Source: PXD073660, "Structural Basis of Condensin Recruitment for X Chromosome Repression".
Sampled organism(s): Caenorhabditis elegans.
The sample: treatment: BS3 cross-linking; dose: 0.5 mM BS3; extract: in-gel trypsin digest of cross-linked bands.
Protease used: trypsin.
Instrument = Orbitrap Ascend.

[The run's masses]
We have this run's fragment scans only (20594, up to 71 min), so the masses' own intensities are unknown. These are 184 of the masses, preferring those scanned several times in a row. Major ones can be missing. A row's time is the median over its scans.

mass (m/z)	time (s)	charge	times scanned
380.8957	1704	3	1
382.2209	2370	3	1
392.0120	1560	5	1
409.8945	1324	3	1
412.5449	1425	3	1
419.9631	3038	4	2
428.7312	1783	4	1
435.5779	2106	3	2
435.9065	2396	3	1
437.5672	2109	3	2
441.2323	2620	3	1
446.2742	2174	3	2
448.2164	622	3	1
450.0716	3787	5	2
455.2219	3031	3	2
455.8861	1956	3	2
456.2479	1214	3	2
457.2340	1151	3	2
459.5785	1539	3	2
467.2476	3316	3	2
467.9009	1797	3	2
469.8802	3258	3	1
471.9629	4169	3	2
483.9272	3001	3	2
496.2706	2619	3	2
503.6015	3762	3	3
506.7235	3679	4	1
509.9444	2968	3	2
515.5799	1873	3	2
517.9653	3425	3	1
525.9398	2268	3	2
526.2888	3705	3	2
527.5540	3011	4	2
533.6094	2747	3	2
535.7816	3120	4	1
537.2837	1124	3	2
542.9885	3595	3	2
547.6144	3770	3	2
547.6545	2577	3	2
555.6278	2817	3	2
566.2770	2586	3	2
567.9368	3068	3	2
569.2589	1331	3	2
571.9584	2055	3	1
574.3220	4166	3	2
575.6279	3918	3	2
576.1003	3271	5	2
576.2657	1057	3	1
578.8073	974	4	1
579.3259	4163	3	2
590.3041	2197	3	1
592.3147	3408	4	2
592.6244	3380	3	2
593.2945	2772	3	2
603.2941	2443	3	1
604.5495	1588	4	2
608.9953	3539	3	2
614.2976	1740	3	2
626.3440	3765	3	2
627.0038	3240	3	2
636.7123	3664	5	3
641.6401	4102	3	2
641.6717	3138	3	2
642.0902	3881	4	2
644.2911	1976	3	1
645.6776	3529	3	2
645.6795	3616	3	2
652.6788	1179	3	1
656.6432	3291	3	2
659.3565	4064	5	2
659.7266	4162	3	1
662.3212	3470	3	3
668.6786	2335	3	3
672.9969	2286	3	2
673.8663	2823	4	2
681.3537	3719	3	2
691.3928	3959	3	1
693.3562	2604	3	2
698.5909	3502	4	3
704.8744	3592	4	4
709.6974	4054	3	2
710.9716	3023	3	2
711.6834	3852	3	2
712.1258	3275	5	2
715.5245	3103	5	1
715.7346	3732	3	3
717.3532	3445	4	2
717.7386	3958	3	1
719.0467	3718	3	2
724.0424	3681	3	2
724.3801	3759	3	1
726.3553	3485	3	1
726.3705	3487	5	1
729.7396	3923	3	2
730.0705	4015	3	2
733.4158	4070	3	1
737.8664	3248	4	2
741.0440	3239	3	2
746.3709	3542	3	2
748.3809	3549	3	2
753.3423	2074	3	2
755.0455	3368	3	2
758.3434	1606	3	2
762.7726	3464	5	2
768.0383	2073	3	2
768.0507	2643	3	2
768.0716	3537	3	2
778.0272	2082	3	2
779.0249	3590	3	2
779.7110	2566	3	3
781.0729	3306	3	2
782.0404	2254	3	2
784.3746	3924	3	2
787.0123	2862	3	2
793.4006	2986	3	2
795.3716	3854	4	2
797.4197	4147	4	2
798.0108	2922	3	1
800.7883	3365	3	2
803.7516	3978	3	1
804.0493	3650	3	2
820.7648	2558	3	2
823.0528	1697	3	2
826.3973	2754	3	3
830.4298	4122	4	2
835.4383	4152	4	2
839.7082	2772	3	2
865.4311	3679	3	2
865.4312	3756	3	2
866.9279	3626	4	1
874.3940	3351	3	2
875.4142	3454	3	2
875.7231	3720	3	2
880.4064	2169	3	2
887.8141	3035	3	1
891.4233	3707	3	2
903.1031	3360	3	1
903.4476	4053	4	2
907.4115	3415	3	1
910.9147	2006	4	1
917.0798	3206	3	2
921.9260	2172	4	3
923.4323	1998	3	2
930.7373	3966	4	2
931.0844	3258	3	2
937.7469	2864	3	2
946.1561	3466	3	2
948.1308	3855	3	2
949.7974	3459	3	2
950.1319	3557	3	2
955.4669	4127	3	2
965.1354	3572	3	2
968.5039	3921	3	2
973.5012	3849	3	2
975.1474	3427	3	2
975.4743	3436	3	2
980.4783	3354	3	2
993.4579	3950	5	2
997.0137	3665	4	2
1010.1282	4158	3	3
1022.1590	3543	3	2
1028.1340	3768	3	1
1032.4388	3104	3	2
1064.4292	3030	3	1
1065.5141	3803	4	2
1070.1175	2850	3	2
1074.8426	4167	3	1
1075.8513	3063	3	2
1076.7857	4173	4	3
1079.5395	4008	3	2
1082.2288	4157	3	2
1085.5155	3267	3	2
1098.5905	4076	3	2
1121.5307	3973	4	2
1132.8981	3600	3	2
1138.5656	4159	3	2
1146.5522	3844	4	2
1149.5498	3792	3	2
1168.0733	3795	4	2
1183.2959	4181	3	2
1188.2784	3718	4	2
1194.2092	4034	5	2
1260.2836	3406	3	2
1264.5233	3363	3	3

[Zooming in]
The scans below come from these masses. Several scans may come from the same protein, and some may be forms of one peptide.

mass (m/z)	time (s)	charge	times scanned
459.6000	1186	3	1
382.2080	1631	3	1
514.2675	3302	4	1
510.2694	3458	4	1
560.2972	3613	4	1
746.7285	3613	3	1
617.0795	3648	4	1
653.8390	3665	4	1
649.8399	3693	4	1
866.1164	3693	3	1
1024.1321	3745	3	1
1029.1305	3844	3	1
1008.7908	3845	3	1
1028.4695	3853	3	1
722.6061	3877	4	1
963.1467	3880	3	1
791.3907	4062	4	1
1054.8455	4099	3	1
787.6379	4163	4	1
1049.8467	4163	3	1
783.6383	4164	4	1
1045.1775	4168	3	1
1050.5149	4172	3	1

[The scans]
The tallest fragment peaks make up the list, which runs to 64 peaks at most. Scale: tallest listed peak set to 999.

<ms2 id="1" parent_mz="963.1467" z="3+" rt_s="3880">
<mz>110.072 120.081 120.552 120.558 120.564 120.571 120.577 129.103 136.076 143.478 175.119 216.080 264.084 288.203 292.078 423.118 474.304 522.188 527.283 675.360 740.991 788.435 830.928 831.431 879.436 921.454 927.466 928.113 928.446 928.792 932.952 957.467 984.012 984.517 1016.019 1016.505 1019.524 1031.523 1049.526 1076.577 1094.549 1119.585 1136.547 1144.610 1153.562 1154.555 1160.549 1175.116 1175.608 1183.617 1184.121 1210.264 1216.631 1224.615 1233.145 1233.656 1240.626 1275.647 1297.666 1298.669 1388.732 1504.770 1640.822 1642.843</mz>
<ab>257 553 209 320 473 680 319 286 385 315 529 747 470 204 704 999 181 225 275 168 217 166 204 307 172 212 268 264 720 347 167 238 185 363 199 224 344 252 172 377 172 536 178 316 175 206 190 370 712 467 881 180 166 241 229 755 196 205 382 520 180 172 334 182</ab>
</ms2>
Proposed peptides:
#1 C(cam)MMVQSLAINVHDLMLQDITHVYR	0.90
Fragment matches: 110.072: imm. H, 136.076: imm. Y, 175.119: y1, 264.084: a2, 292.078: b2, 423.118: b3, 522.188: b4, 675.360: y5, 788.435: y6, 927.466: y15^2, 957.467: parent-17^3, 984.012: y16^2, 984.517: y16^2 13C, 1019.524: y17^2, 1031.523: y8, 1119.585: y19^2, 1144.610: y9, 1183.617: y20^2, 1184.121: y20^2 13C, 1233.145: y21^2, 1275.647: y10, 1298.669: y22^2, 1388.732: y11, 1640.822: y13

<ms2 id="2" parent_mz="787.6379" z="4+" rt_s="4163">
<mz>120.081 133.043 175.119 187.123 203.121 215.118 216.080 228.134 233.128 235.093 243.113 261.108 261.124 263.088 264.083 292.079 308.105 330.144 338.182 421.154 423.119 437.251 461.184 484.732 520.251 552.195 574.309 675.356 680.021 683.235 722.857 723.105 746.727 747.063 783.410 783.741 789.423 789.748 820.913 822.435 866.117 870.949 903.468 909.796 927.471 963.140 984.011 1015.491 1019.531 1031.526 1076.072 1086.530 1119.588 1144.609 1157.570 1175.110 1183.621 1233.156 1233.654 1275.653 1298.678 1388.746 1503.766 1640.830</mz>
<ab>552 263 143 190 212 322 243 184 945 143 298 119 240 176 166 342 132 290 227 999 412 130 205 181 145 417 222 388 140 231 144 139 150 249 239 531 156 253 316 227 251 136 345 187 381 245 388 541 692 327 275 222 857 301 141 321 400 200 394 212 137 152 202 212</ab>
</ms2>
Compared with scan 1, this peptide measures about 260.10 Da heavier. Recurring here: that scan's y13, y15^2, y16^2, y17^2, y19^2, y20^2, y21^2 and y22^2. Shifted by that mass: scan 1's b2 to 552.195 (b4 here), b3 to 683.235 (b5 here).
Proposed peptides:
#1 (ac)-AFC(cam)MMVQSLAINVHDLMLQDITHVYR	0.85
#2 something unlisted	0.15
Fragment matches: 120.081: imm. F, 133.043: imm. C(cam), 175.119: y1, 228.134: VQ internal, 233.128: a2, 235.093: MM-28 internal, 243.113: b2-18, 261.124: b2, 263.088: MM internal, 264.083: C(cam)M-28 internal, 292.079: C(cam)M internal, 308.105: FC(cam) internal, 338.182: y2, 421.154: b3, 423.119: C(cam)MM internal, 437.251: y3, 552.195: b4, 574.309: y4, 675.356: y5, 680.021: y17^3, 683.235: b5, 746.727: y19^3, 747.063: y19^3 13C, 820.913: y13^2, 822.435: y21^3, 866.117: y22^3, 903.468: y7, 909.796: y23^3, 927.471: y15^2, 963.140: y24^3, 984.011: y16^2, 1019.531: y17^2, 1031.526: y8, 1076.072: y18^2, 1119.588: y19^2, 1144.609: y9, 1175.110: y20-17^2, 1183.621: y20^2, 1233.156: y21^2, 1233.654: y21^2 13C, 1275.653: y10, 1298.678: y22^2, 1388.746: y11, 1503.766: y12, 1640.830: y13

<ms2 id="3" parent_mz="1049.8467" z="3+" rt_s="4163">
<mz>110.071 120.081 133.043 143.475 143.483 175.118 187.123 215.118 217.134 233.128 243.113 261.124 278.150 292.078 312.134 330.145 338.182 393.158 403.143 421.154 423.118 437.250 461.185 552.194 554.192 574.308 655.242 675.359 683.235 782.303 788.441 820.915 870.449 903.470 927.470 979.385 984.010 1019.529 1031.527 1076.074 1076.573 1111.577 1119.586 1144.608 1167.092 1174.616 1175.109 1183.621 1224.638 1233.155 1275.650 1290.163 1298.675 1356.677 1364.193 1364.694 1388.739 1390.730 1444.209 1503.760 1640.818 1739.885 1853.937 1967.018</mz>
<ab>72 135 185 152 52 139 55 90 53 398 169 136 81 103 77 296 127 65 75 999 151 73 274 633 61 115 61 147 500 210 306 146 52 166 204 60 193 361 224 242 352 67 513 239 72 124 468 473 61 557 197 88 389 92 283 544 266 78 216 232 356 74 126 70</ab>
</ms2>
The same neutral mass as scan 2, at another charge and at about the same time. Recurring here: scan 2's y15^2, y16^2, y17^2, y18^2, y19^2, y20^2, y21^2 and y22^2.
Proposed peptides:
#1 (ac)-AFC(cam)MMVQSLAINVHDLMLQDITHVYR	0.85
#2 something unlisted	0.15
Fragment matches: 110.071: imm. H, 120.081: imm. F, 133.043: imm. C(cam), 175.118: y1, 233.128: a2, 243.113: b2-18, 261.124: b2, 292.078: C(cam)M internal, 338.182: y2, 393.158: a3, 403.143: b3-18, 421.154: b3, 423.118: C(cam)MM internal, 437.250: y3, 552.194: b4, 574.308: y4, 655.242: a5, 675.359: y5, 683.235: b5, 782.303: b6, 788.441: y6, 820.915: y13^2, 870.449: y14^2, 903.470: y7, 927.470: y15^2, 979.385: b8-18, 984.010: y16^2, 1019.529: y17^2, 1031.527: y8, 1076.074: y18^2, 1076.573: y18^2 13C, 1119.586: y19^2, 1144.608: y9, 1174.616: y20-18^2, 1175.109: y20-17^2, 1183.621: y20^2, 1224.638: y21-17^2, 1233.155: y21^2, 1275.650: y10, 1290.163: y22-17^2, 1298.675: y22^2, 1364.193: y23^2, 1364.694: y23^2 13C, 1388.739: y11, 1444.209: y24^2, 1503.760: y12, 1640.818: y13, 1739.885: y14, 1853.937: y15, 1967.018: y16

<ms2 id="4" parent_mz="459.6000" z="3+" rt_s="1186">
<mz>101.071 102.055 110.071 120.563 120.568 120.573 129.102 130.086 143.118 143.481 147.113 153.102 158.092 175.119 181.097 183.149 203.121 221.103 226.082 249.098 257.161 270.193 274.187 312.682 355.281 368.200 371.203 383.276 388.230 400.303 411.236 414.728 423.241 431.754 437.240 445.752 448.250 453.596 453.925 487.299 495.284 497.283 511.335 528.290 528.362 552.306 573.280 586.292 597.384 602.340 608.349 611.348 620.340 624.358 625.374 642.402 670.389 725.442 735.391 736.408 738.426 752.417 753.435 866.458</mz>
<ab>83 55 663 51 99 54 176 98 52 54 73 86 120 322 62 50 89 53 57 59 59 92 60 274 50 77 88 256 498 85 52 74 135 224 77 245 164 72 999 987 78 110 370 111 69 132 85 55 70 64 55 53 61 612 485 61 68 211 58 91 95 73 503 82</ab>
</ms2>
Proposed peptides:
#1 RLLQNQHVNVR	0.99
Fragment matches: 101.071: imm. Q, 110.071: imm. H, 158.092: y1-17, 175.119: y1, 257.161: y2-17, 270.193: b2, 274.187: y2, 312.682: y5^2, 355.281: a3, 368.200: y6-17^2, 371.203: y3-17, 383.276: b3, 388.230: y3, 437.240: b7-17^2, 445.752: b7^2, 453.596: parent-18^3, 453.925: parent-17^3, 487.299: y4, 495.284: b8^2, 511.335: b4, 552.306: b9^2, 597.384: a5, 608.349: b5-17, 624.358: y5, 625.374: b5, 725.442: a6, 735.391: y6-17, 736.408: b6-17, 752.417: y6, 753.435: b6, 866.458: y7

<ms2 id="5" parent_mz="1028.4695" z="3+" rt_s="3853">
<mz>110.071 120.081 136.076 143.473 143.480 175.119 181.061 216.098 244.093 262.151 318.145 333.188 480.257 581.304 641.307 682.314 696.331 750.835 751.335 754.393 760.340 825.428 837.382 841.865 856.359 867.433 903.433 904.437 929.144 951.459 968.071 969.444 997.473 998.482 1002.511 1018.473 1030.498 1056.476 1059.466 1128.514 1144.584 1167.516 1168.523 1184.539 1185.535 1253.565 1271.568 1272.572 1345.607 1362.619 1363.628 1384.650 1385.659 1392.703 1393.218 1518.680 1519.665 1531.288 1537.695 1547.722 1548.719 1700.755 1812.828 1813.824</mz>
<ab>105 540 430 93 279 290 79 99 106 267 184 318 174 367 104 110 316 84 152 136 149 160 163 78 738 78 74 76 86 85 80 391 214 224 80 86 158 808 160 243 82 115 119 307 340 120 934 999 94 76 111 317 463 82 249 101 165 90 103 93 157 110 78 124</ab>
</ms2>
Proposed peptides:
#1 MSTLHALAD(cam)MFSSSYLSQSLC(cam)DTFASR	0.75
#2 something unlisted	0.25
Fragment matches: 110.071: imm. H, 120.081: imm. F, 136.076: imm. Y, 175.119: y1, 216.098: SQ internal, 244.093: AD(cam) internal, 262.151: y2, 333.188: y3, 480.257: y4, 581.304: y5, 641.307: b6, 696.331: y6, 754.393: b7, 825.428: b8, 856.359: y7, 969.444: y8, 997.473: b9, 998.482: b9 13C, 1056.476: y9, 1128.514: b10, 1167.516: y10-17, 1168.523: y10-17 13C, 1184.539: y10, 1185.535: b21-18^2, 1253.565: y11-18, 1271.568: y11, 1272.572: y11 13C, 1362.619: b12, 1363.628: b12 13C, 1384.650: y12, 1385.659: y12 13C, 1518.680: b14-18, 1547.722: y13, 1548.719: y13 13C, 1812.828: b16, 1813.824: b16 13C

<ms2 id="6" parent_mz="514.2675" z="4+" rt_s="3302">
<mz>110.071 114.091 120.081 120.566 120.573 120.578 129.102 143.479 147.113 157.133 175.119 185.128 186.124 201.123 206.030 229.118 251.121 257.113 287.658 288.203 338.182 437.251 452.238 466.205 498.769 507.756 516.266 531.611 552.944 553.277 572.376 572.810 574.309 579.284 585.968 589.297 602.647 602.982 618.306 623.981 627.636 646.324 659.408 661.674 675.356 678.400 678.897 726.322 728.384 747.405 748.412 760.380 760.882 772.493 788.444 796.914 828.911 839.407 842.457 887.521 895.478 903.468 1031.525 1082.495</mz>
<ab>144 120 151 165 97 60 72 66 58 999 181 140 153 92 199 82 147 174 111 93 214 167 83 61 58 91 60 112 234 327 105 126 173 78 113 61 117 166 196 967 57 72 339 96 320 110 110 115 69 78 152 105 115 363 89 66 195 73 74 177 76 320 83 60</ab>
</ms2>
Relative to scan 1, this peptide measures about 833.38 Da lighter. Shared peaks include that scan's y1, y5, y6 and y8.
Proposed peptides:
#1 AINVHDLM(ox)LQDITHVYR	0.99
Fragment matches: 110.071: imm. H, 157.133: a2, 175.119: y1, 185.128: b2, 201.123: DL-28 internal, 229.118: DL internal, 287.658: y4^2, 338.182: y2, 437.251: y3, 452.238: y7^2, 466.205: NVHD internal, 507.756: y8-17^2, 516.266: y8^2, 552.944: y13^3, 553.277: y13^3 13C, 572.810: y9^2, 574.309: y4, 585.968: y14^3, 623.981: y15^3, 646.324: y10^2, 661.674: y16^3, 675.356: y5, 728.384: y12-64^2, 760.380: y12^2, 760.882: y12^2 13C, 788.444: y6, 796.914: y13-64^2, 828.911: y13^2, 903.468: y7, 1031.525: y8

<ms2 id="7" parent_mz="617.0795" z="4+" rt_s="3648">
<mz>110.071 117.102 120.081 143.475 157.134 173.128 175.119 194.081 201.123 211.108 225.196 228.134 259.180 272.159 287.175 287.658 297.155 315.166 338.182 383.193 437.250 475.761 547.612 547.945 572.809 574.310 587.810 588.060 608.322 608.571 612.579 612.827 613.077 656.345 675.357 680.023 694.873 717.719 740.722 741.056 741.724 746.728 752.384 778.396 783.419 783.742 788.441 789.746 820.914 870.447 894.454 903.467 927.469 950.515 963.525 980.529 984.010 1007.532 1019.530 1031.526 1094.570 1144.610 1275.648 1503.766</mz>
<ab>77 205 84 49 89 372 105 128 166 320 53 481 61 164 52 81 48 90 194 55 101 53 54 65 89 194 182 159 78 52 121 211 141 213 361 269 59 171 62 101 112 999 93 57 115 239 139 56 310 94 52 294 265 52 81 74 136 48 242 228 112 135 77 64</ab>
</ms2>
Compared with scan 1, this peptide measures about 422.13 Da lighter. Recurring here: scan 1's y5, y6, y8, y9, y10, y15^2, y16^2 and y17^2.
Proposed peptides:
#1 VQSLAINVHDLMLQDITHVYR	0.99
Fragment matches: 110.071: imm. H, 173.128: SL-28 internal, 175.119: y1, 201.123: SL internal, 211.108: b2-17, 228.134: b2, 272.159: SLA internal, 287.658: y4^2, 297.155: b3-18, 315.166: b3, 338.182: y2, 437.250: y3, 547.612: y13^3, 547.945: y13^3 13C, 572.809: y9^2, 574.310: y4, 612.579: parent-18^4, 612.827: parent-17^4, 613.077: parent-17^4 13C, 656.345: y16^3, 675.357: y5, 680.023: y17^3, 694.873: y11^2, 717.719: y18^3, 746.728: y19^3, 752.384: y12^2, 788.441: y6, 820.914: y13^2, 870.447: y14^2, 903.467: y7, 927.469: y15^2, 984.010: y16^2, 1019.530: y17^2, 1031.526: y8, 1144.610: y9, 1275.648: y10, 1503.766: y12

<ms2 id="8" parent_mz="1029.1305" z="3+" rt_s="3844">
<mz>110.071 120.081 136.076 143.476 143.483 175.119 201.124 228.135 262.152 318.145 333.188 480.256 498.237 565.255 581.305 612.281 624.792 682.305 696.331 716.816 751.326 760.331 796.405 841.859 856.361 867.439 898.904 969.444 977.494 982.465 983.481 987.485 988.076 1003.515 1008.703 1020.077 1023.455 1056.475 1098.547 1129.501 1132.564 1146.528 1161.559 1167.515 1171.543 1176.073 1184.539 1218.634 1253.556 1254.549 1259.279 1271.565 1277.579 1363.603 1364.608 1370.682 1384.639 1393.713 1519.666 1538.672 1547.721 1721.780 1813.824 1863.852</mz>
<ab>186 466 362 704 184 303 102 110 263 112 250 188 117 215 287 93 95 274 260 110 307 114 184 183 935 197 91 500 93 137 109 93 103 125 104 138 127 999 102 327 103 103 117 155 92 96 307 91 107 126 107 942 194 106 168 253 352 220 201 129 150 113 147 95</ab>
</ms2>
Proposed peptides:
#1 (carb)-M(ox)STLHALADMFSSSYLSQSLC(cam)DTFASR	0.25
#2 (carb)-MSTLHALADM(ox)FSSSYLSQSLC(cam)DTFASR	0.05
#3 something unlisted	0.70
The fragments leave the site open.
Fragment matches, assuming the first: 110.071: imm. H, 120.081: imm. F, 136.076: imm. Y, 175.119: y1, 201.124: LS internal, 262.152: y2, 333.188: y3, 480.256: y4, 581.305: y5, 682.305: b6-18, 696.331: y6, 856.361: y7, 898.904: b16-18^2, 969.444: y8, 1023.455: parent-17^3, 1056.475: y9, 1167.515: y10-17, 1184.539: y10, 1253.556: y11-18, 1254.549: y11-17, 1271.565: y11, 1277.579: b11, 1364.608: b12, 1384.639: y12, 1538.672: b14, 1547.721: y13, 1721.780: y15

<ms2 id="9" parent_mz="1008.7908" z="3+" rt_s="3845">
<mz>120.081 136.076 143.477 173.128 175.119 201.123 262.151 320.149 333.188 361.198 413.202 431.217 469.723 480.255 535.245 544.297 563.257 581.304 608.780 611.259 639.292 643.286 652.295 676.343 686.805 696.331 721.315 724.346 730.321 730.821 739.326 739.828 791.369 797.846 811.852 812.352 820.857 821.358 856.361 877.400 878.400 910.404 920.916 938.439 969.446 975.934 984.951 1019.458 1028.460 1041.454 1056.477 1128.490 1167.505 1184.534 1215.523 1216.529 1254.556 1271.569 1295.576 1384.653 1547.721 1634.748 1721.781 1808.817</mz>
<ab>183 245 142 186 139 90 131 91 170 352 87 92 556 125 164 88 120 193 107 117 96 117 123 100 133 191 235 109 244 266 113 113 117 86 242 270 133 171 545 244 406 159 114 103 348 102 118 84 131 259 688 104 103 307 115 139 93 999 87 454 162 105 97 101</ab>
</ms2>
Proposed peptides:
#1 M(ox)ST(-h2o)LHALADMFSSSYLSQSLC(cam)DTFASR	0.50
#2 M(ox)S(-h2o)TLHALADMFSSSYLSQSLC(cam)DTFASR	0.35
#3 something unlisted	0.15
The fragments leave the site open.
Fragment matches, assuming the first: 120.081: imm. F, 136.076: imm. Y, 173.128: LS-28 internal, 175.119: y1, 201.123: LS internal, 262.151: y2, 320.149: b6^2, 333.188: y3, 469.723: b9^2, 480.255: y4, 535.245: b10^2, 581.304: y5, 608.780: b11^2, 639.292: b6, 643.286: b12-18^2, 652.295: b12^2, 686.805: b13-18^2, 696.331: y6, 730.321: b14-18^2, 730.821: b14-18^2 13C, 739.326: b14^2, 739.828: b14^2 13C, 811.852: b15-18^2, 812.352: b15-18^2 13C, 820.857: b15^2, 821.358: b15^2 13C, 856.361: y7, 877.400: b16^2, 920.916: b17^2, 938.439: b9, 969.446: y8, 975.934: b18-18^2, 984.951: b18^2, 1019.458: b19-18^2, 1028.460: b19^2, 1056.477: y9, 1128.490: y20-17^2, 1167.505: y10-17, 1184.534: y10, 1271.569: y11, 1384.653: y12, 1547.721: y13, 1634.748: y14, 1721.781: y15, 1808.817: y16

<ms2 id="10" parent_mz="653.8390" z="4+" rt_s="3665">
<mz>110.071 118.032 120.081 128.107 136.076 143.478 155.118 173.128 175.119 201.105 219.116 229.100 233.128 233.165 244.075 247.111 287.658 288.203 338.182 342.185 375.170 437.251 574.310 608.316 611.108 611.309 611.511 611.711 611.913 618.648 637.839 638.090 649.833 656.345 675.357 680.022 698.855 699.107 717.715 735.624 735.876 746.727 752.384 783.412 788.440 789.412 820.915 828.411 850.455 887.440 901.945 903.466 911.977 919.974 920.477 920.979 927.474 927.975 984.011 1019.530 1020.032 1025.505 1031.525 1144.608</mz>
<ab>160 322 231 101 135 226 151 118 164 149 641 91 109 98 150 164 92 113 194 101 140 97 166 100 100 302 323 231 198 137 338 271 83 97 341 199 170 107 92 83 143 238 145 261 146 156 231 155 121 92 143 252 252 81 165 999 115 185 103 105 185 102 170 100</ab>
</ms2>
Relative to scan 6, the neutral mass is about 558.29 Da heavier. The peaks in common include scan 6's y2, y3, y4, y4^2, y5, y6, y7 and y8.
Proposed peptides:
#1 M(ox)VQSLAINVHDLMLQDITHVYR	0.99
Fragment matches: 110.071: imm. H, 136.076: imm. Y, 175.119: y1, 219.116: a2, 229.100: b2-18, 247.111: b2, 287.658: y4^2, 338.182: y2, 375.170: b3, 437.251: y3, 574.310: y4, 618.648: y15^3, 637.839: parent-64^4, 638.090: parent-64^4 13C, 656.345: y16^3, 675.357: y5, 680.022: y17^3, 717.715: y18^3, 746.727: y19^3, 752.384: y12^2, 788.440: y6, 789.412: y20^3, 820.915: y13^2, 903.466: y7, 927.474: y15^2, 927.975: y15^2 13C, 984.011: y16^2, 1019.530: y17^2, 1020.032: y17^2 13C, 1031.525: y8, 1144.608: y9

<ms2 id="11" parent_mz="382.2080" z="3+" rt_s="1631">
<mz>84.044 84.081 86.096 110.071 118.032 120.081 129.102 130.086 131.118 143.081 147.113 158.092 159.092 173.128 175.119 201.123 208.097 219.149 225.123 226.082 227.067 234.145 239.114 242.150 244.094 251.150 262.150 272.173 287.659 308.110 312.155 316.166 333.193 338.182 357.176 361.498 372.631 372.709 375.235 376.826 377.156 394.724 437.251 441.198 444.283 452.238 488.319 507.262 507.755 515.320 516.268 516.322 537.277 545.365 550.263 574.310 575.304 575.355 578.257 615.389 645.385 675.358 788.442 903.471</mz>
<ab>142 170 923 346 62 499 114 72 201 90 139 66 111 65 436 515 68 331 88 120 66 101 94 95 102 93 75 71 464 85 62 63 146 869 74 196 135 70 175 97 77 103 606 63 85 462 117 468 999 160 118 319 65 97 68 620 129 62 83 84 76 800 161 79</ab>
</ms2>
Compared with scan 7, the neutral mass is about 1320.69 Da lighter. The peaks in common include that scan's y1, y2, y3, y4, y4^2, y5, y6 and y7.
Proposed peptides:
#1 LQDITHVYR	0.99
Fragment matches: 84.044: imm. Q-17, 86.096: imm. L/I, 110.071: imm. H, 158.092: y1-17, 175.119: y1, 225.123: b2-17, 239.114: TH internal, 242.150: b2, 244.094: QD internal, 287.659: y4^2, 338.182: y2, 357.176: b3, 394.724: y6^2, 437.251: y3, 452.238: y7^2, 507.262: y8-18^2, 507.755: y8-17^2, 516.268: y8^2, 574.310: y4, 675.358: y5, 788.442: y6, 903.471: y7

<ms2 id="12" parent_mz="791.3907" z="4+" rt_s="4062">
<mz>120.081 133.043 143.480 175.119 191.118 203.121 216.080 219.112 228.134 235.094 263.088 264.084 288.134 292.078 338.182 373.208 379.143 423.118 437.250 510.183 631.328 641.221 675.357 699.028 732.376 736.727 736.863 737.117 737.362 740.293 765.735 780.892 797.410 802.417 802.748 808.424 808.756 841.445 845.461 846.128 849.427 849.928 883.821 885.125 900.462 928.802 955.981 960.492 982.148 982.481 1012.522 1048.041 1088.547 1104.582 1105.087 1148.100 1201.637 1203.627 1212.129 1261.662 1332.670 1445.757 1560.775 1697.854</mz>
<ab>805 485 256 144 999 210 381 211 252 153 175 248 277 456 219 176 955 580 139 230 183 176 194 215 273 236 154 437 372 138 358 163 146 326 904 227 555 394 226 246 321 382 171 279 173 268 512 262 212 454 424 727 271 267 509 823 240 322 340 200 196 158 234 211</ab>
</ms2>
Against scan 2, this peptide measures about 15.01 Da heavier. The peaks in common include that scan's y1, y2 and y3.
Proposed peptides:
#1 AFC(cam)MMVQSLAINVHDLMLQDITH(cam)VYR	0.90
Fragment matches: 120.081: imm. F, 133.043: imm. C(cam), 175.119: y1, 191.118: a2, 219.112: b2, 228.134: VQ internal, 235.094: MM-28 internal, 263.088: MM internal, 264.084: C(cam)M-28 internal, 292.078: C(cam)M internal, 338.182: y2, 379.143: b3, 423.118: C(cam)MM internal, 437.250: y3, 510.183: b4, 631.328: y4, 641.221: b5, 675.357: y16^3, 699.028: y17^3, 732.376: y5, 736.727: y18^3, 736.863: y24^4, 737.117: y24^4 13C, 737.362: y24^4 13C2, 740.293: b6, 765.735: y19^3, 780.892: y12^2, 808.424: y20^3, 808.756: y20^3 13C, 841.445: y21^3, 845.461: y6, 849.427: y13^2, 849.928: y13^2 13C, 885.125: y22^3, 928.802: y23^3, 955.981: y15^2, 960.492: y7, 982.148: y24^3, 982.481: y24^3 13C, 1012.522: y16^2, 1048.041: y17^2, 1088.547: y8, 1104.582: y18^2, 1105.087: y18^2 13C, 1148.100: y19^2, 1201.637: y9, 1212.129: y20^2, 1261.662: y21^2, 1332.670: y10, 1445.757: y11, 1560.775: y12, 1697.854: y13

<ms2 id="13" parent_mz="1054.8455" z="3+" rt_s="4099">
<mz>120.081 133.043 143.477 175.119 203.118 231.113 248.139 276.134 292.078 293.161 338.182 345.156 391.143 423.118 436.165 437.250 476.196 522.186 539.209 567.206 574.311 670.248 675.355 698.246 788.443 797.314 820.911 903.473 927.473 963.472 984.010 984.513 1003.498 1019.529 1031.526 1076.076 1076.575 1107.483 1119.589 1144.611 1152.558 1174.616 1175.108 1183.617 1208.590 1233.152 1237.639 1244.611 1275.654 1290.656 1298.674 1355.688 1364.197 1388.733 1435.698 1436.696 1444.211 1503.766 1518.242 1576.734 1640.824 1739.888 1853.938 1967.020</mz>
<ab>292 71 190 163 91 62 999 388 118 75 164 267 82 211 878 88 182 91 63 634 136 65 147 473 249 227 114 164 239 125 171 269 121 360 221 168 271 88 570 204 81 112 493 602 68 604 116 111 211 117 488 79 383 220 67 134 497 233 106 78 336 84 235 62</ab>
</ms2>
The same neutral mass as scan 12, at another charge. A modification may sit on another residue here, which would move the fragments between the two sites. The peaks in common include that scan's y1, y2 and y3.
Proposed peptides:
#1 (cam)-AFC(cam)MMVQSLAINVHDLMLQDITHVYR	0.70
#2 something unlisted	0.30
Fragment matches: 120.081: imm. F, 133.043: imm. C(cam), 175.119: y1, 248.139: a2, 276.134: b2, 292.078: C(cam)M internal, 338.182: y2, 423.118: C(cam)MM internal, 436.165: b3, 437.250: y3, 522.186: C(cam)MMV internal, 539.209: a4, 567.206: b4, 574.311: y4, 670.248: a5, 675.355: y5, 698.246: b5, 788.443: y6, 797.314: b6, 820.911: y13^2, 903.473: y7, 927.473: y15^2, 984.010: y16^2, 984.513: y16^2 13C, 1019.529: y17^2, 1031.526: y8, 1076.076: y18^2, 1076.575: y18^2 13C, 1107.483: b9-18, 1119.589: y19^2, 1144.611: y9, 1174.616: y20-18^2, 1175.108: y20-17^2, 1183.617: y20^2, 1233.152: y21^2, 1275.654: y10, 1298.674: y22^2, 1355.688: y23-17^2, 1364.197: y23^2, 1388.733: y11, 1435.698: y24-17^2, 1444.211: y24^2, 1503.766: y12, 1640.824: y13, 1739.888: y14, 1853.938: y15, 1967.020: y16

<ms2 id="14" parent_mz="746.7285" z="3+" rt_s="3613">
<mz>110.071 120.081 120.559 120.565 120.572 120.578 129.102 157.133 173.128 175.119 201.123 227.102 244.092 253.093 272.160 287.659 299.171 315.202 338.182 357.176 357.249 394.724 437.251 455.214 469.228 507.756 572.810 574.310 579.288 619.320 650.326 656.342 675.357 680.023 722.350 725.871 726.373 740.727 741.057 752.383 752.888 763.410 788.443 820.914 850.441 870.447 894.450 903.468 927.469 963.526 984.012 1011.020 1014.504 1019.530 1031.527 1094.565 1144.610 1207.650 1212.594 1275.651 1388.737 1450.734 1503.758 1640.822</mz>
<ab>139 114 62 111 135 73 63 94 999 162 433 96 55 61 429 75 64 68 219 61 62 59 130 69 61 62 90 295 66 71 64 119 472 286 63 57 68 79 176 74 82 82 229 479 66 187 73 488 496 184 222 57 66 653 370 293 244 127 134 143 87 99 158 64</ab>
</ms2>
Against scan 7, this peptide measures about 227.13 Da lighter. The peaks in common include that scan's y12^2, y13^2, y14^2, y15^2, y16^2, y16^3, y17^2 and y17^3.
Proposed peptides:
#1 SLAINVHDLMLQDITHVYR	0.99
Fragment matches: 110.071: imm. H, 173.128: a2, 175.119: y1, 201.123: b2, 244.092: QD internal, 253.093: HD internal, 272.160: b3, 287.659: y4^2, 299.171: AIN internal, 338.182: y2, 357.176: LQD internal, 394.724: y6^2, 437.251: y3, 507.756: y8-17^2, 572.810: y9^2, 574.310: y4, 656.342: y16^3, 675.357: y5, 680.023: y17^3, 725.871: b13^2, 726.373: b13^2 13C, 740.727: parent-18^3, 741.057: parent-17^3, 752.383: y12^2, 752.888: y12^2 13C, 788.443: y6, 820.914: y13^2, 850.441: b8, 870.447: y14^2, 903.468: y7, 927.469: y15^2, 963.526: b9, 984.012: y16^2, 1011.020: y17-17^2, 1014.504: y8-17, 1019.530: y17^2, 1031.527: y8, 1094.565: b10, 1144.610: y9, 1207.650: b11, 1275.651: y10, 1388.737: y11, 1450.734: b13, 1503.758: y12, 1640.822: y13

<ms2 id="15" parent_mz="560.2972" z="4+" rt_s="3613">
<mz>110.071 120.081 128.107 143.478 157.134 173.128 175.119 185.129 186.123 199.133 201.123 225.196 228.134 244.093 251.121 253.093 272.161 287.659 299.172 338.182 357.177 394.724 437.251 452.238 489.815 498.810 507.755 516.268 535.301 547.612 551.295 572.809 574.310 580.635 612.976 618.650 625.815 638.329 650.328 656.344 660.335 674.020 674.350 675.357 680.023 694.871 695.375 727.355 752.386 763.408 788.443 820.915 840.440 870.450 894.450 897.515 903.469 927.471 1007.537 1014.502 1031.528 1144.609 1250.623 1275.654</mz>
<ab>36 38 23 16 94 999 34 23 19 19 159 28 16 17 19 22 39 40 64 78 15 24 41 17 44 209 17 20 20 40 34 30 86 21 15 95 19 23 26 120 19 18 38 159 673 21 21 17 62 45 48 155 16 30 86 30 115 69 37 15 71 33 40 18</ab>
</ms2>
The same neutral mass as scan 14, in a different charge state and at about the same time. The peaks in common include scan 14's y9^2, y10, y12^2, y13^2, y14^2, y15^2, y16^3 and y17^3.
Proposed peptides:
#1 SLAINVHDLMLQDITHVYR	0.99
Fragment matches: 110.071: imm. H, 157.134: LA-28 internal, 173.128: a2, 175.119: y1, 185.129: LA internal, 201.123: b2, 228.134: IN internal, 244.093: QD internal, 253.093: HD internal, 272.161: b3, 287.659: y4^2, 299.172: AIN internal, 338.182: y2, 357.177: LQD internal, 394.724: y6^2, 437.251: y3, 452.238: y7^2, 507.755: y8-17^2, 516.268: y8^2, 547.612: y13^3, 572.809: y9^2, 574.310: y4, 580.635: y14^3, 618.650: y15^3, 638.329: y10^2, 656.344: y16^3, 675.357: y5, 680.023: y17^3, 694.871: y11^2, 695.375: y11^2 13C, 752.386: y12^2, 788.443: y6, 820.915: y13^2, 870.450: y14^2, 903.469: y7, 927.471: y15^2, 1014.502: y8-17, 1031.528: y8, 1144.609: y9, 1275.654: y10

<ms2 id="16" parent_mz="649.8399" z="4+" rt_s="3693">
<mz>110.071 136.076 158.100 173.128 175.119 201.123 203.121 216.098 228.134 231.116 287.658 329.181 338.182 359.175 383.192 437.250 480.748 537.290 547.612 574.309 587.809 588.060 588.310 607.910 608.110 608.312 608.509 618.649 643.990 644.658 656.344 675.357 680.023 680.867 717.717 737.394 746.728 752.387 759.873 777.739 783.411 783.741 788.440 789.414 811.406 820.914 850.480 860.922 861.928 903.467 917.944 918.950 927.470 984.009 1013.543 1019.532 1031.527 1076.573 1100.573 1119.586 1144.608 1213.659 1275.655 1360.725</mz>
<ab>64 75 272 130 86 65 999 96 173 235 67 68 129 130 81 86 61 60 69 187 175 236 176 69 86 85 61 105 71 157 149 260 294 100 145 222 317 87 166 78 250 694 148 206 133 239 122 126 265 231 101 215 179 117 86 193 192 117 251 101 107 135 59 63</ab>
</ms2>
Relative to scan 10, this peptide measures about 16.00 Da lighter. The peaks in common include scan 10's y15^3, y16^2, y16^3, y17^2, y17^3, y18^3, y19^3 and y20^3. Moved by the same mass: scan 10's b2 to 231.116, b3 to 359.175.
Proposed peptides:
#1 MVQSLAINVHDLMLQDITHVYR	0.99
Fragment matches: 110.071: imm. H, 136.076: imm. Y, 173.128: SL-28 internal, 175.119: y1, 201.123: SL internal, 203.121: a2, 216.098: QS internal, 228.134: VQ internal, 231.116: b2, 287.658: y4^2, 329.181: QSL internal, 338.182: y2, 359.175: b3, 437.250: y3, 547.612: y13^3, 574.309: y4, 618.649: y15^3, 656.344: y16^3, 675.357: y5, 680.023: y17^3, 717.717: y18^3, 746.728: y19^3, 752.387: y12^2, 783.411: b14^2, 788.440: y6, 789.414: y20^3, 820.914: y13^2, 861.928: y14-17^2, 903.467: y7, 918.950: y15-17^2, 927.470: y15^2, 984.009: y16^2, 1019.532: y17^2, 1031.527: y8, 1119.586: y19^2, 1144.608: y9, 1275.655: y10

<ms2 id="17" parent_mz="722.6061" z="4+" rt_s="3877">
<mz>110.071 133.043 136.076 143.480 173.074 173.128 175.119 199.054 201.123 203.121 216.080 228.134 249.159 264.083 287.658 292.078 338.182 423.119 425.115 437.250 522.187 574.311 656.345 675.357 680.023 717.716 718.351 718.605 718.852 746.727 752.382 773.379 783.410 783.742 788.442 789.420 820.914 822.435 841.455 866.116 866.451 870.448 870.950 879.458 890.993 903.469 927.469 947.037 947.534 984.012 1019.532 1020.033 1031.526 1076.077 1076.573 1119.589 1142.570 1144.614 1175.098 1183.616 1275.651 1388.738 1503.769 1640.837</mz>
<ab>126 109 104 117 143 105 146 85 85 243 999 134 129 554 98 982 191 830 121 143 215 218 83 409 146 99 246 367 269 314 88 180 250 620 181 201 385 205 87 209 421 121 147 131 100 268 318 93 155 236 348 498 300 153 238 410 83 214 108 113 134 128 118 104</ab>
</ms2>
Same neutral mass as scan 1, in a different charge state and at about the same time. Shared peaks include that scan's y9, y10, y11, y15^2, y16^2, y17^2, y19^2 and y20^2.
Proposed peptides:
#1 C(cam)MMVQSLAINVHDLMLQDITHVYR	0.99
Fragment matches: 110.071: imm. H, 133.043: a1, 136.076: imm. Y, 173.128: SL-28 internal, 175.119: y1, 201.123: SL internal, 228.134: VQ internal, 264.083: a2, 287.658: y4^2, 292.078: b2, 338.182: y2, 423.119: b3, 437.250: y3, 522.187: b4, 574.311: y4, 656.345: y16^3, 675.357: y5, 680.023: y17^3, 717.716: y18^3, 718.351: parent-17^4, 718.605: parent-17^4 13C, 718.852: parent-17^4 13C2, 746.727: y19^3, 752.382: y12^2, 788.442: y6, 789.420: y20^3, 820.914: y13^2, 822.435: y21^3, 866.116: y22^3, 866.451: y22^3 13C, 870.448: y14^2, 870.950: y14^2 13C, 903.469: y7, 927.469: y15^2, 984.012: y16^2, 1019.532: y17^2, 1020.033: y17^2 13C, 1031.526: y8, 1076.077: y18^2, 1076.573: y18^2 13C, 1119.589: y19^2, 1144.614: y9, 1175.098: y20-17^2, 1183.616: y20^2, 1275.651: y10, 1388.738: y11, 1503.769: y12

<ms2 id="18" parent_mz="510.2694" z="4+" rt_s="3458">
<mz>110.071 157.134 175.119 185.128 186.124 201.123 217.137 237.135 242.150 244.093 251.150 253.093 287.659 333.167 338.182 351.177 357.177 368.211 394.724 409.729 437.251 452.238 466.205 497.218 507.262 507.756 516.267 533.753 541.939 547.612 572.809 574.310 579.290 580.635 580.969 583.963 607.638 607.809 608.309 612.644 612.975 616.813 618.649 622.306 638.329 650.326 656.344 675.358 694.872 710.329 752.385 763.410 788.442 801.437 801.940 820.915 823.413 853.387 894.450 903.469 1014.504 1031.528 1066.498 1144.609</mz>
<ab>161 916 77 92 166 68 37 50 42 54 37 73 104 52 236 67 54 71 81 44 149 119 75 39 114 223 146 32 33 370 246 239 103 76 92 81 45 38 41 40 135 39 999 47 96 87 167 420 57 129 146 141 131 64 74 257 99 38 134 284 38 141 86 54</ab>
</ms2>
Against scan 6, the neutral mass is about 15.99 Da lighter. Shared peaks include that scan's y4^2, y5, y6, y7, y7^2, y8, y8^2 and y9^2. Moved by the same mass, divided by the ion's charge: that scan's y10^2 to 638.329, y12^2 to 752.385, y13^2 to 820.915, y13^3 to 547.612, y14^3 to 580.635.
Proposed peptides:
#1 AINVHDLMLQDITHVYR	0.99
Fragment matches: 110.071: imm. H, 157.134: a2, 175.119: y1, 185.128: b2, 237.135: VH internal, 242.150: LQ internal, 244.093: QD internal, 253.093: HD internal, 287.659: y4^2, 338.182: y2, 351.177: NVH internal, 357.177: LQD internal, 394.724: y6^2, 437.251: y3, 452.238: y7^2, 466.205: NVHD internal, 497.218: HDLM internal, 507.262: y8-18^2, 507.756: y8-17^2, 516.267: y8^2, 547.612: y13^3, 572.809: y9^2, 574.310: y4, 580.635: y14^3, 580.969: y14^3 13C, 616.813: b11-18^2, 618.649: y15^3, 638.329: y10^2, 650.326: b6, 656.344: y16^3, 675.358: y5, 694.872: y11^2, 752.385: y12^2, 763.410: b7, 788.442: y6, 820.915: y13^2, 894.450: b8, 903.469: y7, 1014.504: y8-17, 1031.528: y8, 1144.609: y9

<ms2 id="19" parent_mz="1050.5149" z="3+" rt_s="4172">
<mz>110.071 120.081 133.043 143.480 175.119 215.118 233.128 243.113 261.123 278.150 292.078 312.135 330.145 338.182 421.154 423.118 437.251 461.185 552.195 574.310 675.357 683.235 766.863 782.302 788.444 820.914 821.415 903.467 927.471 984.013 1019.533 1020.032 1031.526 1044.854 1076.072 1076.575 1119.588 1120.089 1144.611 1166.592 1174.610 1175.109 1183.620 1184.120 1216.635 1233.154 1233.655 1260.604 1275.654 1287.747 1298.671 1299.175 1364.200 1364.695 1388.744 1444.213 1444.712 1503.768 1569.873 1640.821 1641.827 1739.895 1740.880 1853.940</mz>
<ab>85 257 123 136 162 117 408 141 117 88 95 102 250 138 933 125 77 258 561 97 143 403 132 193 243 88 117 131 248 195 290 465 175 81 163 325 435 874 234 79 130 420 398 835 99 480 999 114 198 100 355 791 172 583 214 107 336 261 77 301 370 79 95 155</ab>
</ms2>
Compared with scan 12, this peptide measures about 13.01 Da lighter. The peaks in common include scan 12's y1, y2 and y3.
Proposed peptides:
#1 (me2)-AFC(cam)M(ox)MVQSLAINVHDLMLQDITHVYR	0.60
#2 (me2)-AFC(cam)MM(ox)VQSLAINVHDLMLQDITHVYR	0.30
The fragments leave the site open.
Fragment matches, assuming the first: 110.071: imm. H, 120.081: imm. F, 133.043: imm. C(cam), 175.119: y1, 338.182: y2, 437.251: y3, 574.310: y4, 675.357: y5, 788.444: y6, 820.914: y13^2, 821.415: y13^2 13C, 903.467: y7, 927.471: y15^2, 984.013: y16^2, 1019.533: y17^2, 1020.032: y17^2 13C, 1031.526: y8, 1076.072: y18^2, 1076.575: y18^2 13C, 1119.588: y19^2, 1120.089: y19^2 13C, 1144.611: y9, 1174.610: y20-18^2, 1175.109: y20-17^2, 1183.620: y20^2, 1184.120: y20^2 13C, 1233.154: y21^2, 1233.655: y21^2 13C, 1275.654: y10, 1298.671: y22^2, 1299.175: y22^2 13C, 1388.744: y11, 1503.768: y12, 1640.821: y13, 1641.827: y13 13C, 1739.895: y14, 1853.940: y15

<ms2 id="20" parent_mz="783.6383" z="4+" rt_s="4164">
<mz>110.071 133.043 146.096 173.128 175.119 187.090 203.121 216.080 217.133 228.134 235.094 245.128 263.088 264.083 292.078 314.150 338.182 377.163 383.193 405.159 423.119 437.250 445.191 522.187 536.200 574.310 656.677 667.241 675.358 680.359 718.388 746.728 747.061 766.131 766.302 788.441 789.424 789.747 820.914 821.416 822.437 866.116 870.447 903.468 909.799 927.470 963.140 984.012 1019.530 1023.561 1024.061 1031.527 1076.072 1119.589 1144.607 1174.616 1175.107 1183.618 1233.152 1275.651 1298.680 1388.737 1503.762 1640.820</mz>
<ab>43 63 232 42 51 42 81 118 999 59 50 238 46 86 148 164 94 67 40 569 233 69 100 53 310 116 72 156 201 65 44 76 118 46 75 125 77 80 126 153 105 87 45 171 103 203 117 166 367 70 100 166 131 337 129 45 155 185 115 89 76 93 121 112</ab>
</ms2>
Compared with scan 12, this peptide measures about 31.01 Da lighter. The peaks in common include scan 12's y1, y2 and y3.
Proposed peptides:
#1 (+26)-AFC(cam)MMVQSLAINVHDLMLQDITHVYR	0.85
#2 something unlisted	0.15
Fragment matches: 110.071: imm. H, 133.043: imm. C(cam), 175.119: y1, 217.133: a2, 228.134: VQ internal, 235.094: MM-28 internal, 245.128: b2, 263.088: MM internal, 264.083: C(cam)M-28 internal, 292.078: C(cam)M internal, 338.182: y2, 377.163: a3, 405.159: b3, 423.119: C(cam)MM internal, 437.250: y3, 522.187: C(cam)MMV internal, 536.200: b4, 574.310: y4, 667.241: b5, 675.358: y5, 746.728: y19^3, 747.061: y19^3 13C, 766.302: b6, 788.441: y6, 820.914: y13^2, 821.416: y13^2 13C, 822.437: y21^3, 866.116: y22^3, 870.447: y14^2, 903.468: y7, 909.799: y23^3, 927.470: y15^2, 963.140: y24^3, 984.012: y16^2, 1019.530: y17^2, 1031.527: y8, 1076.072: y18^2, 1119.589: y19^2, 1144.607: y9, 1174.616: y20-18^2, 1175.107: y20-17^2, 1183.618: y20^2, 1233.152: y21^2, 1275.651: y10, 1298.680: y22^2, 1388.737: y11, 1503.762: y12, 1640.820: y13

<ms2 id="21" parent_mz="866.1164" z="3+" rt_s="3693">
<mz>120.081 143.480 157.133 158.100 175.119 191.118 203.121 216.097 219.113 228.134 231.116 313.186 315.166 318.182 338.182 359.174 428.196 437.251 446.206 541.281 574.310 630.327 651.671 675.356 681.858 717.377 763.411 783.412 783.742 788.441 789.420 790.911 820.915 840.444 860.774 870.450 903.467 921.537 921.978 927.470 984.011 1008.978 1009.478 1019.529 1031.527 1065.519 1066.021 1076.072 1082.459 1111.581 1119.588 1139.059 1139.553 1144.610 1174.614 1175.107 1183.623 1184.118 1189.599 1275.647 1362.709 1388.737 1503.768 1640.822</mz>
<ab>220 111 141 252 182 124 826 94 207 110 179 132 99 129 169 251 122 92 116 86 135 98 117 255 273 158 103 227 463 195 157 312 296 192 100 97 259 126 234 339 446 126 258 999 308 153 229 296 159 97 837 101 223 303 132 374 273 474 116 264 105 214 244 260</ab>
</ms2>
The same neutral mass as scan 16, in a different charge state and at about the same time. The peaks in common include that scan's y8, y9, y10, y13^2, y15^2, y16^2, y17^2 and y19^2.
Proposed peptides:
#1 MVQSLAINVHDLMLQDITHVYR	0.99
Fragment matches: 175.119: y1, 203.121: a2, 216.097: QS internal, 228.134: VQ internal, 231.116: b2, 315.166: VQS internal, 338.182: y2, 359.174: b3, 428.196: b4-18, 437.251: y3, 446.206: b4, 541.281: b5-18, 574.310: y4, 630.327: b6, 675.356: y5, 783.412: b14^2, 788.441: y6, 820.915: y13^2, 870.450: y14^2, 903.467: y7, 927.470: y15^2, 984.011: y16^2, 1019.529: y17^2, 1031.527: y8, 1076.072: y18^2, 1119.588: y19^2, 1144.610: y9, 1174.614: y20-18^2, 1175.107: y20-17^2, 1183.623: y20^2, 1184.118: y20^2 13C, 1275.647: y10, 1388.737: y11, 1503.768: y12, 1640.822: y13

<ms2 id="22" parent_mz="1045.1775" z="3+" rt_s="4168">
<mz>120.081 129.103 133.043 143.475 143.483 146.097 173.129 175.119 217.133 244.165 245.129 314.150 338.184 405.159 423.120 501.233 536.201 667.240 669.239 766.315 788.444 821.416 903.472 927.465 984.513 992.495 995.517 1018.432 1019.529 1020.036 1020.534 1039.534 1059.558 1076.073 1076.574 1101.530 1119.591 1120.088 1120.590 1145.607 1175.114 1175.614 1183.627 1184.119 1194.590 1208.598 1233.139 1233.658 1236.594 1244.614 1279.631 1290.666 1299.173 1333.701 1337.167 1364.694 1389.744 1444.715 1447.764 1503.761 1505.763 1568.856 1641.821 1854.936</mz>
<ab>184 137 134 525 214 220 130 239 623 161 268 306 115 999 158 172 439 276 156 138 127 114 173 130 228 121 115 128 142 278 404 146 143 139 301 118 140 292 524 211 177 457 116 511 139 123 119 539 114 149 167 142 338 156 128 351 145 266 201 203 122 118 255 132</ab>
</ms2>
Proposed peptides:
#1 (me2)-AFC(cam)MMVQSLAINVHDLMLQDITHVYR	0.40
#2 something unlisted	0.60
Fragment matches: 120.081: imm. F, 133.043: imm. C(cam), 175.119: y1, 338.184: y2, 788.444: y6, 903.472: y7, 927.465: y15^2, 1019.529: y17^2, 1020.036: y17^2 13C, 1020.534: y17^2 13C2, 1076.073: y18^2, 1076.574: y18^2 13C, 1119.591: y19^2, 1120.088: y19^2 13C, 1120.590: y19^2 13C2, 1175.114: y20-17^2, 1175.614: y20-17^2 13C, 1183.627: y20^2, 1233.139: y21^2, 1503.761: y12

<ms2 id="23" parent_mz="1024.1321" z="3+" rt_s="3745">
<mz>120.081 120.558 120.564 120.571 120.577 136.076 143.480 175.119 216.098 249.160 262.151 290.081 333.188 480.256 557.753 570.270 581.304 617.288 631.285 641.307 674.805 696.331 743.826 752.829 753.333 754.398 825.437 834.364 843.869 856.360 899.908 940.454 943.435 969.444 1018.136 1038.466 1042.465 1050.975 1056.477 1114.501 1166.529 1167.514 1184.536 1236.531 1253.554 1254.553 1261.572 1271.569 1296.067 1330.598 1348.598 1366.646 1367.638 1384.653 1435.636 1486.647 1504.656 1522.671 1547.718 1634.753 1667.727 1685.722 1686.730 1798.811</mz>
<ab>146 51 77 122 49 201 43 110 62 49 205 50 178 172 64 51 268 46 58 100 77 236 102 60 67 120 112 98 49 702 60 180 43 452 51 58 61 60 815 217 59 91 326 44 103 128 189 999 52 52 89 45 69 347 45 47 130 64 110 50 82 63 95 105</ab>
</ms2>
Proposed peptides:
#1 (me2)-M(ox)STLHALADMFSSSYLSQSLC(cam)DTFASR	0.65
#2 (me2)-MSTLHALADM(ox)FSSSYLSQSLC(cam)DTFASR	0.25
The fragments leave the site open.
Fragment matches, assuming the first: 120.081: imm. F, 136.076: imm. Y, 175.119: y1, 216.098: SQ internal, 262.151: y2, 333.188: y3, 480.256: y4, 581.304: y5, 696.331: y6, 856.360: y7, 969.444: y8, 1018.136: parent-18^3, 1038.466: y9-18, 1056.477: y9, 1166.529: y10-18, 1167.514: y10-17, 1184.536: y10, 1253.554: y11-18, 1254.553: y11-18 13C, 1271.569: y11, 1296.067: b23^2, 1366.646: y12-18, 1367.638: y12-18 13C, 1384.653: y12, 1547.718: y13, 1634.753: y14

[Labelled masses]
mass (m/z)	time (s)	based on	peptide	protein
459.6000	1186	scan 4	RLLQNQHVNVR	dpy-28
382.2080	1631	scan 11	LQDITHVYR	dpy-28
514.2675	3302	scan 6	AINVHDLM(ox)LQDITHVYR	dpy-28
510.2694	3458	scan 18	AINVHDLMLQDITHVYR	dpy-28
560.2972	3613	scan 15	SLAINVHDLMLQDITHVYR	dpy-28
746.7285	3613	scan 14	SLAINVHDLMLQDITHVYR	dpy-28
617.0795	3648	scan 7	VQSLAINVHDLMLQDITHVYR	dpy-28
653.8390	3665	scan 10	M(ox)VQSLAINVHDLMLQDITHVYR	dpy-28
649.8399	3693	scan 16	MVQSLAINVHDLMLQDITHVYR	dpy-28
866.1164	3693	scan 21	MVQSLAINVHDLMLQDITHVYR	dpy-28
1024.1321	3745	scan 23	(me2)-M(ox)STLHALADMFSSSYLSQSLC(cam)DTFASR (site uncertain)	dpy-28
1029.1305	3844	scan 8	(carb)-M(ox)STLHALADMFSSSYLSQSLC(cam)DTFASR (only a guess)	dpy-28, if the peptide is right
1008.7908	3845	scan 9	M(ox)ST(-h2o)LHALADMFSSSYLSQSLC(cam)DTFASR (site uncertain)	dpy-28
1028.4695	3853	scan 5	MSTLHALAD(cam)MFSSSYLSQSLC(cam)DTFASR (uncertain)	dpy-28, if the peptide is right
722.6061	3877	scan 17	C(cam)MMVQSLAINVHDLMLQDITHVYR	dpy-28
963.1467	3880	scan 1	C(cam)MMVQSLAINVHDLMLQDITHVYR	dpy-28
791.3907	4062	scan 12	AFC(cam)MMVQSLAINVHDLMLQDITH(cam)VYR	dpy-28
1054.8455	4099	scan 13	(cam)-AFC(cam)MMVQSLAINVHDLMLQDITHVYR (uncertain)	dpy-28, if the peptide is right
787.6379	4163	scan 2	(ac)-AFC(cam)MMVQSLAINVHDLMLQDITHVYR	dpy-28
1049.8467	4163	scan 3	(ac)-AFC(cam)MMVQSLAINVHDLMLQDITHVYR	dpy-28
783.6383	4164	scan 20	(+26)-AFC(cam)MMVQSLAINVHDLMLQDITHVYR	dpy-28
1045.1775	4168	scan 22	(me2)-AFC(cam)MMVQSLAINVHDLMLQDITHVYR (only a guess)	dpy-28, if the peptide is right
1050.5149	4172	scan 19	(me2)-AFC(cam)M(ox)MVQSLAINVHDLMLQDITHVYR (site uncertain)	dpy-28

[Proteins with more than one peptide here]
- Scans 1, 2, 3, 4, 6, 7, 9, 10, 11, 12, 14, 15, 16, 17, 18, 19, 20, 21 and 23: 9 peptides of Condensin complex subunit 1 (dpy-28, Q9U2M1). These scans cover residues 360-422 of its 1499 residues. Scans 5, 8, 13 and 22 may belong here too.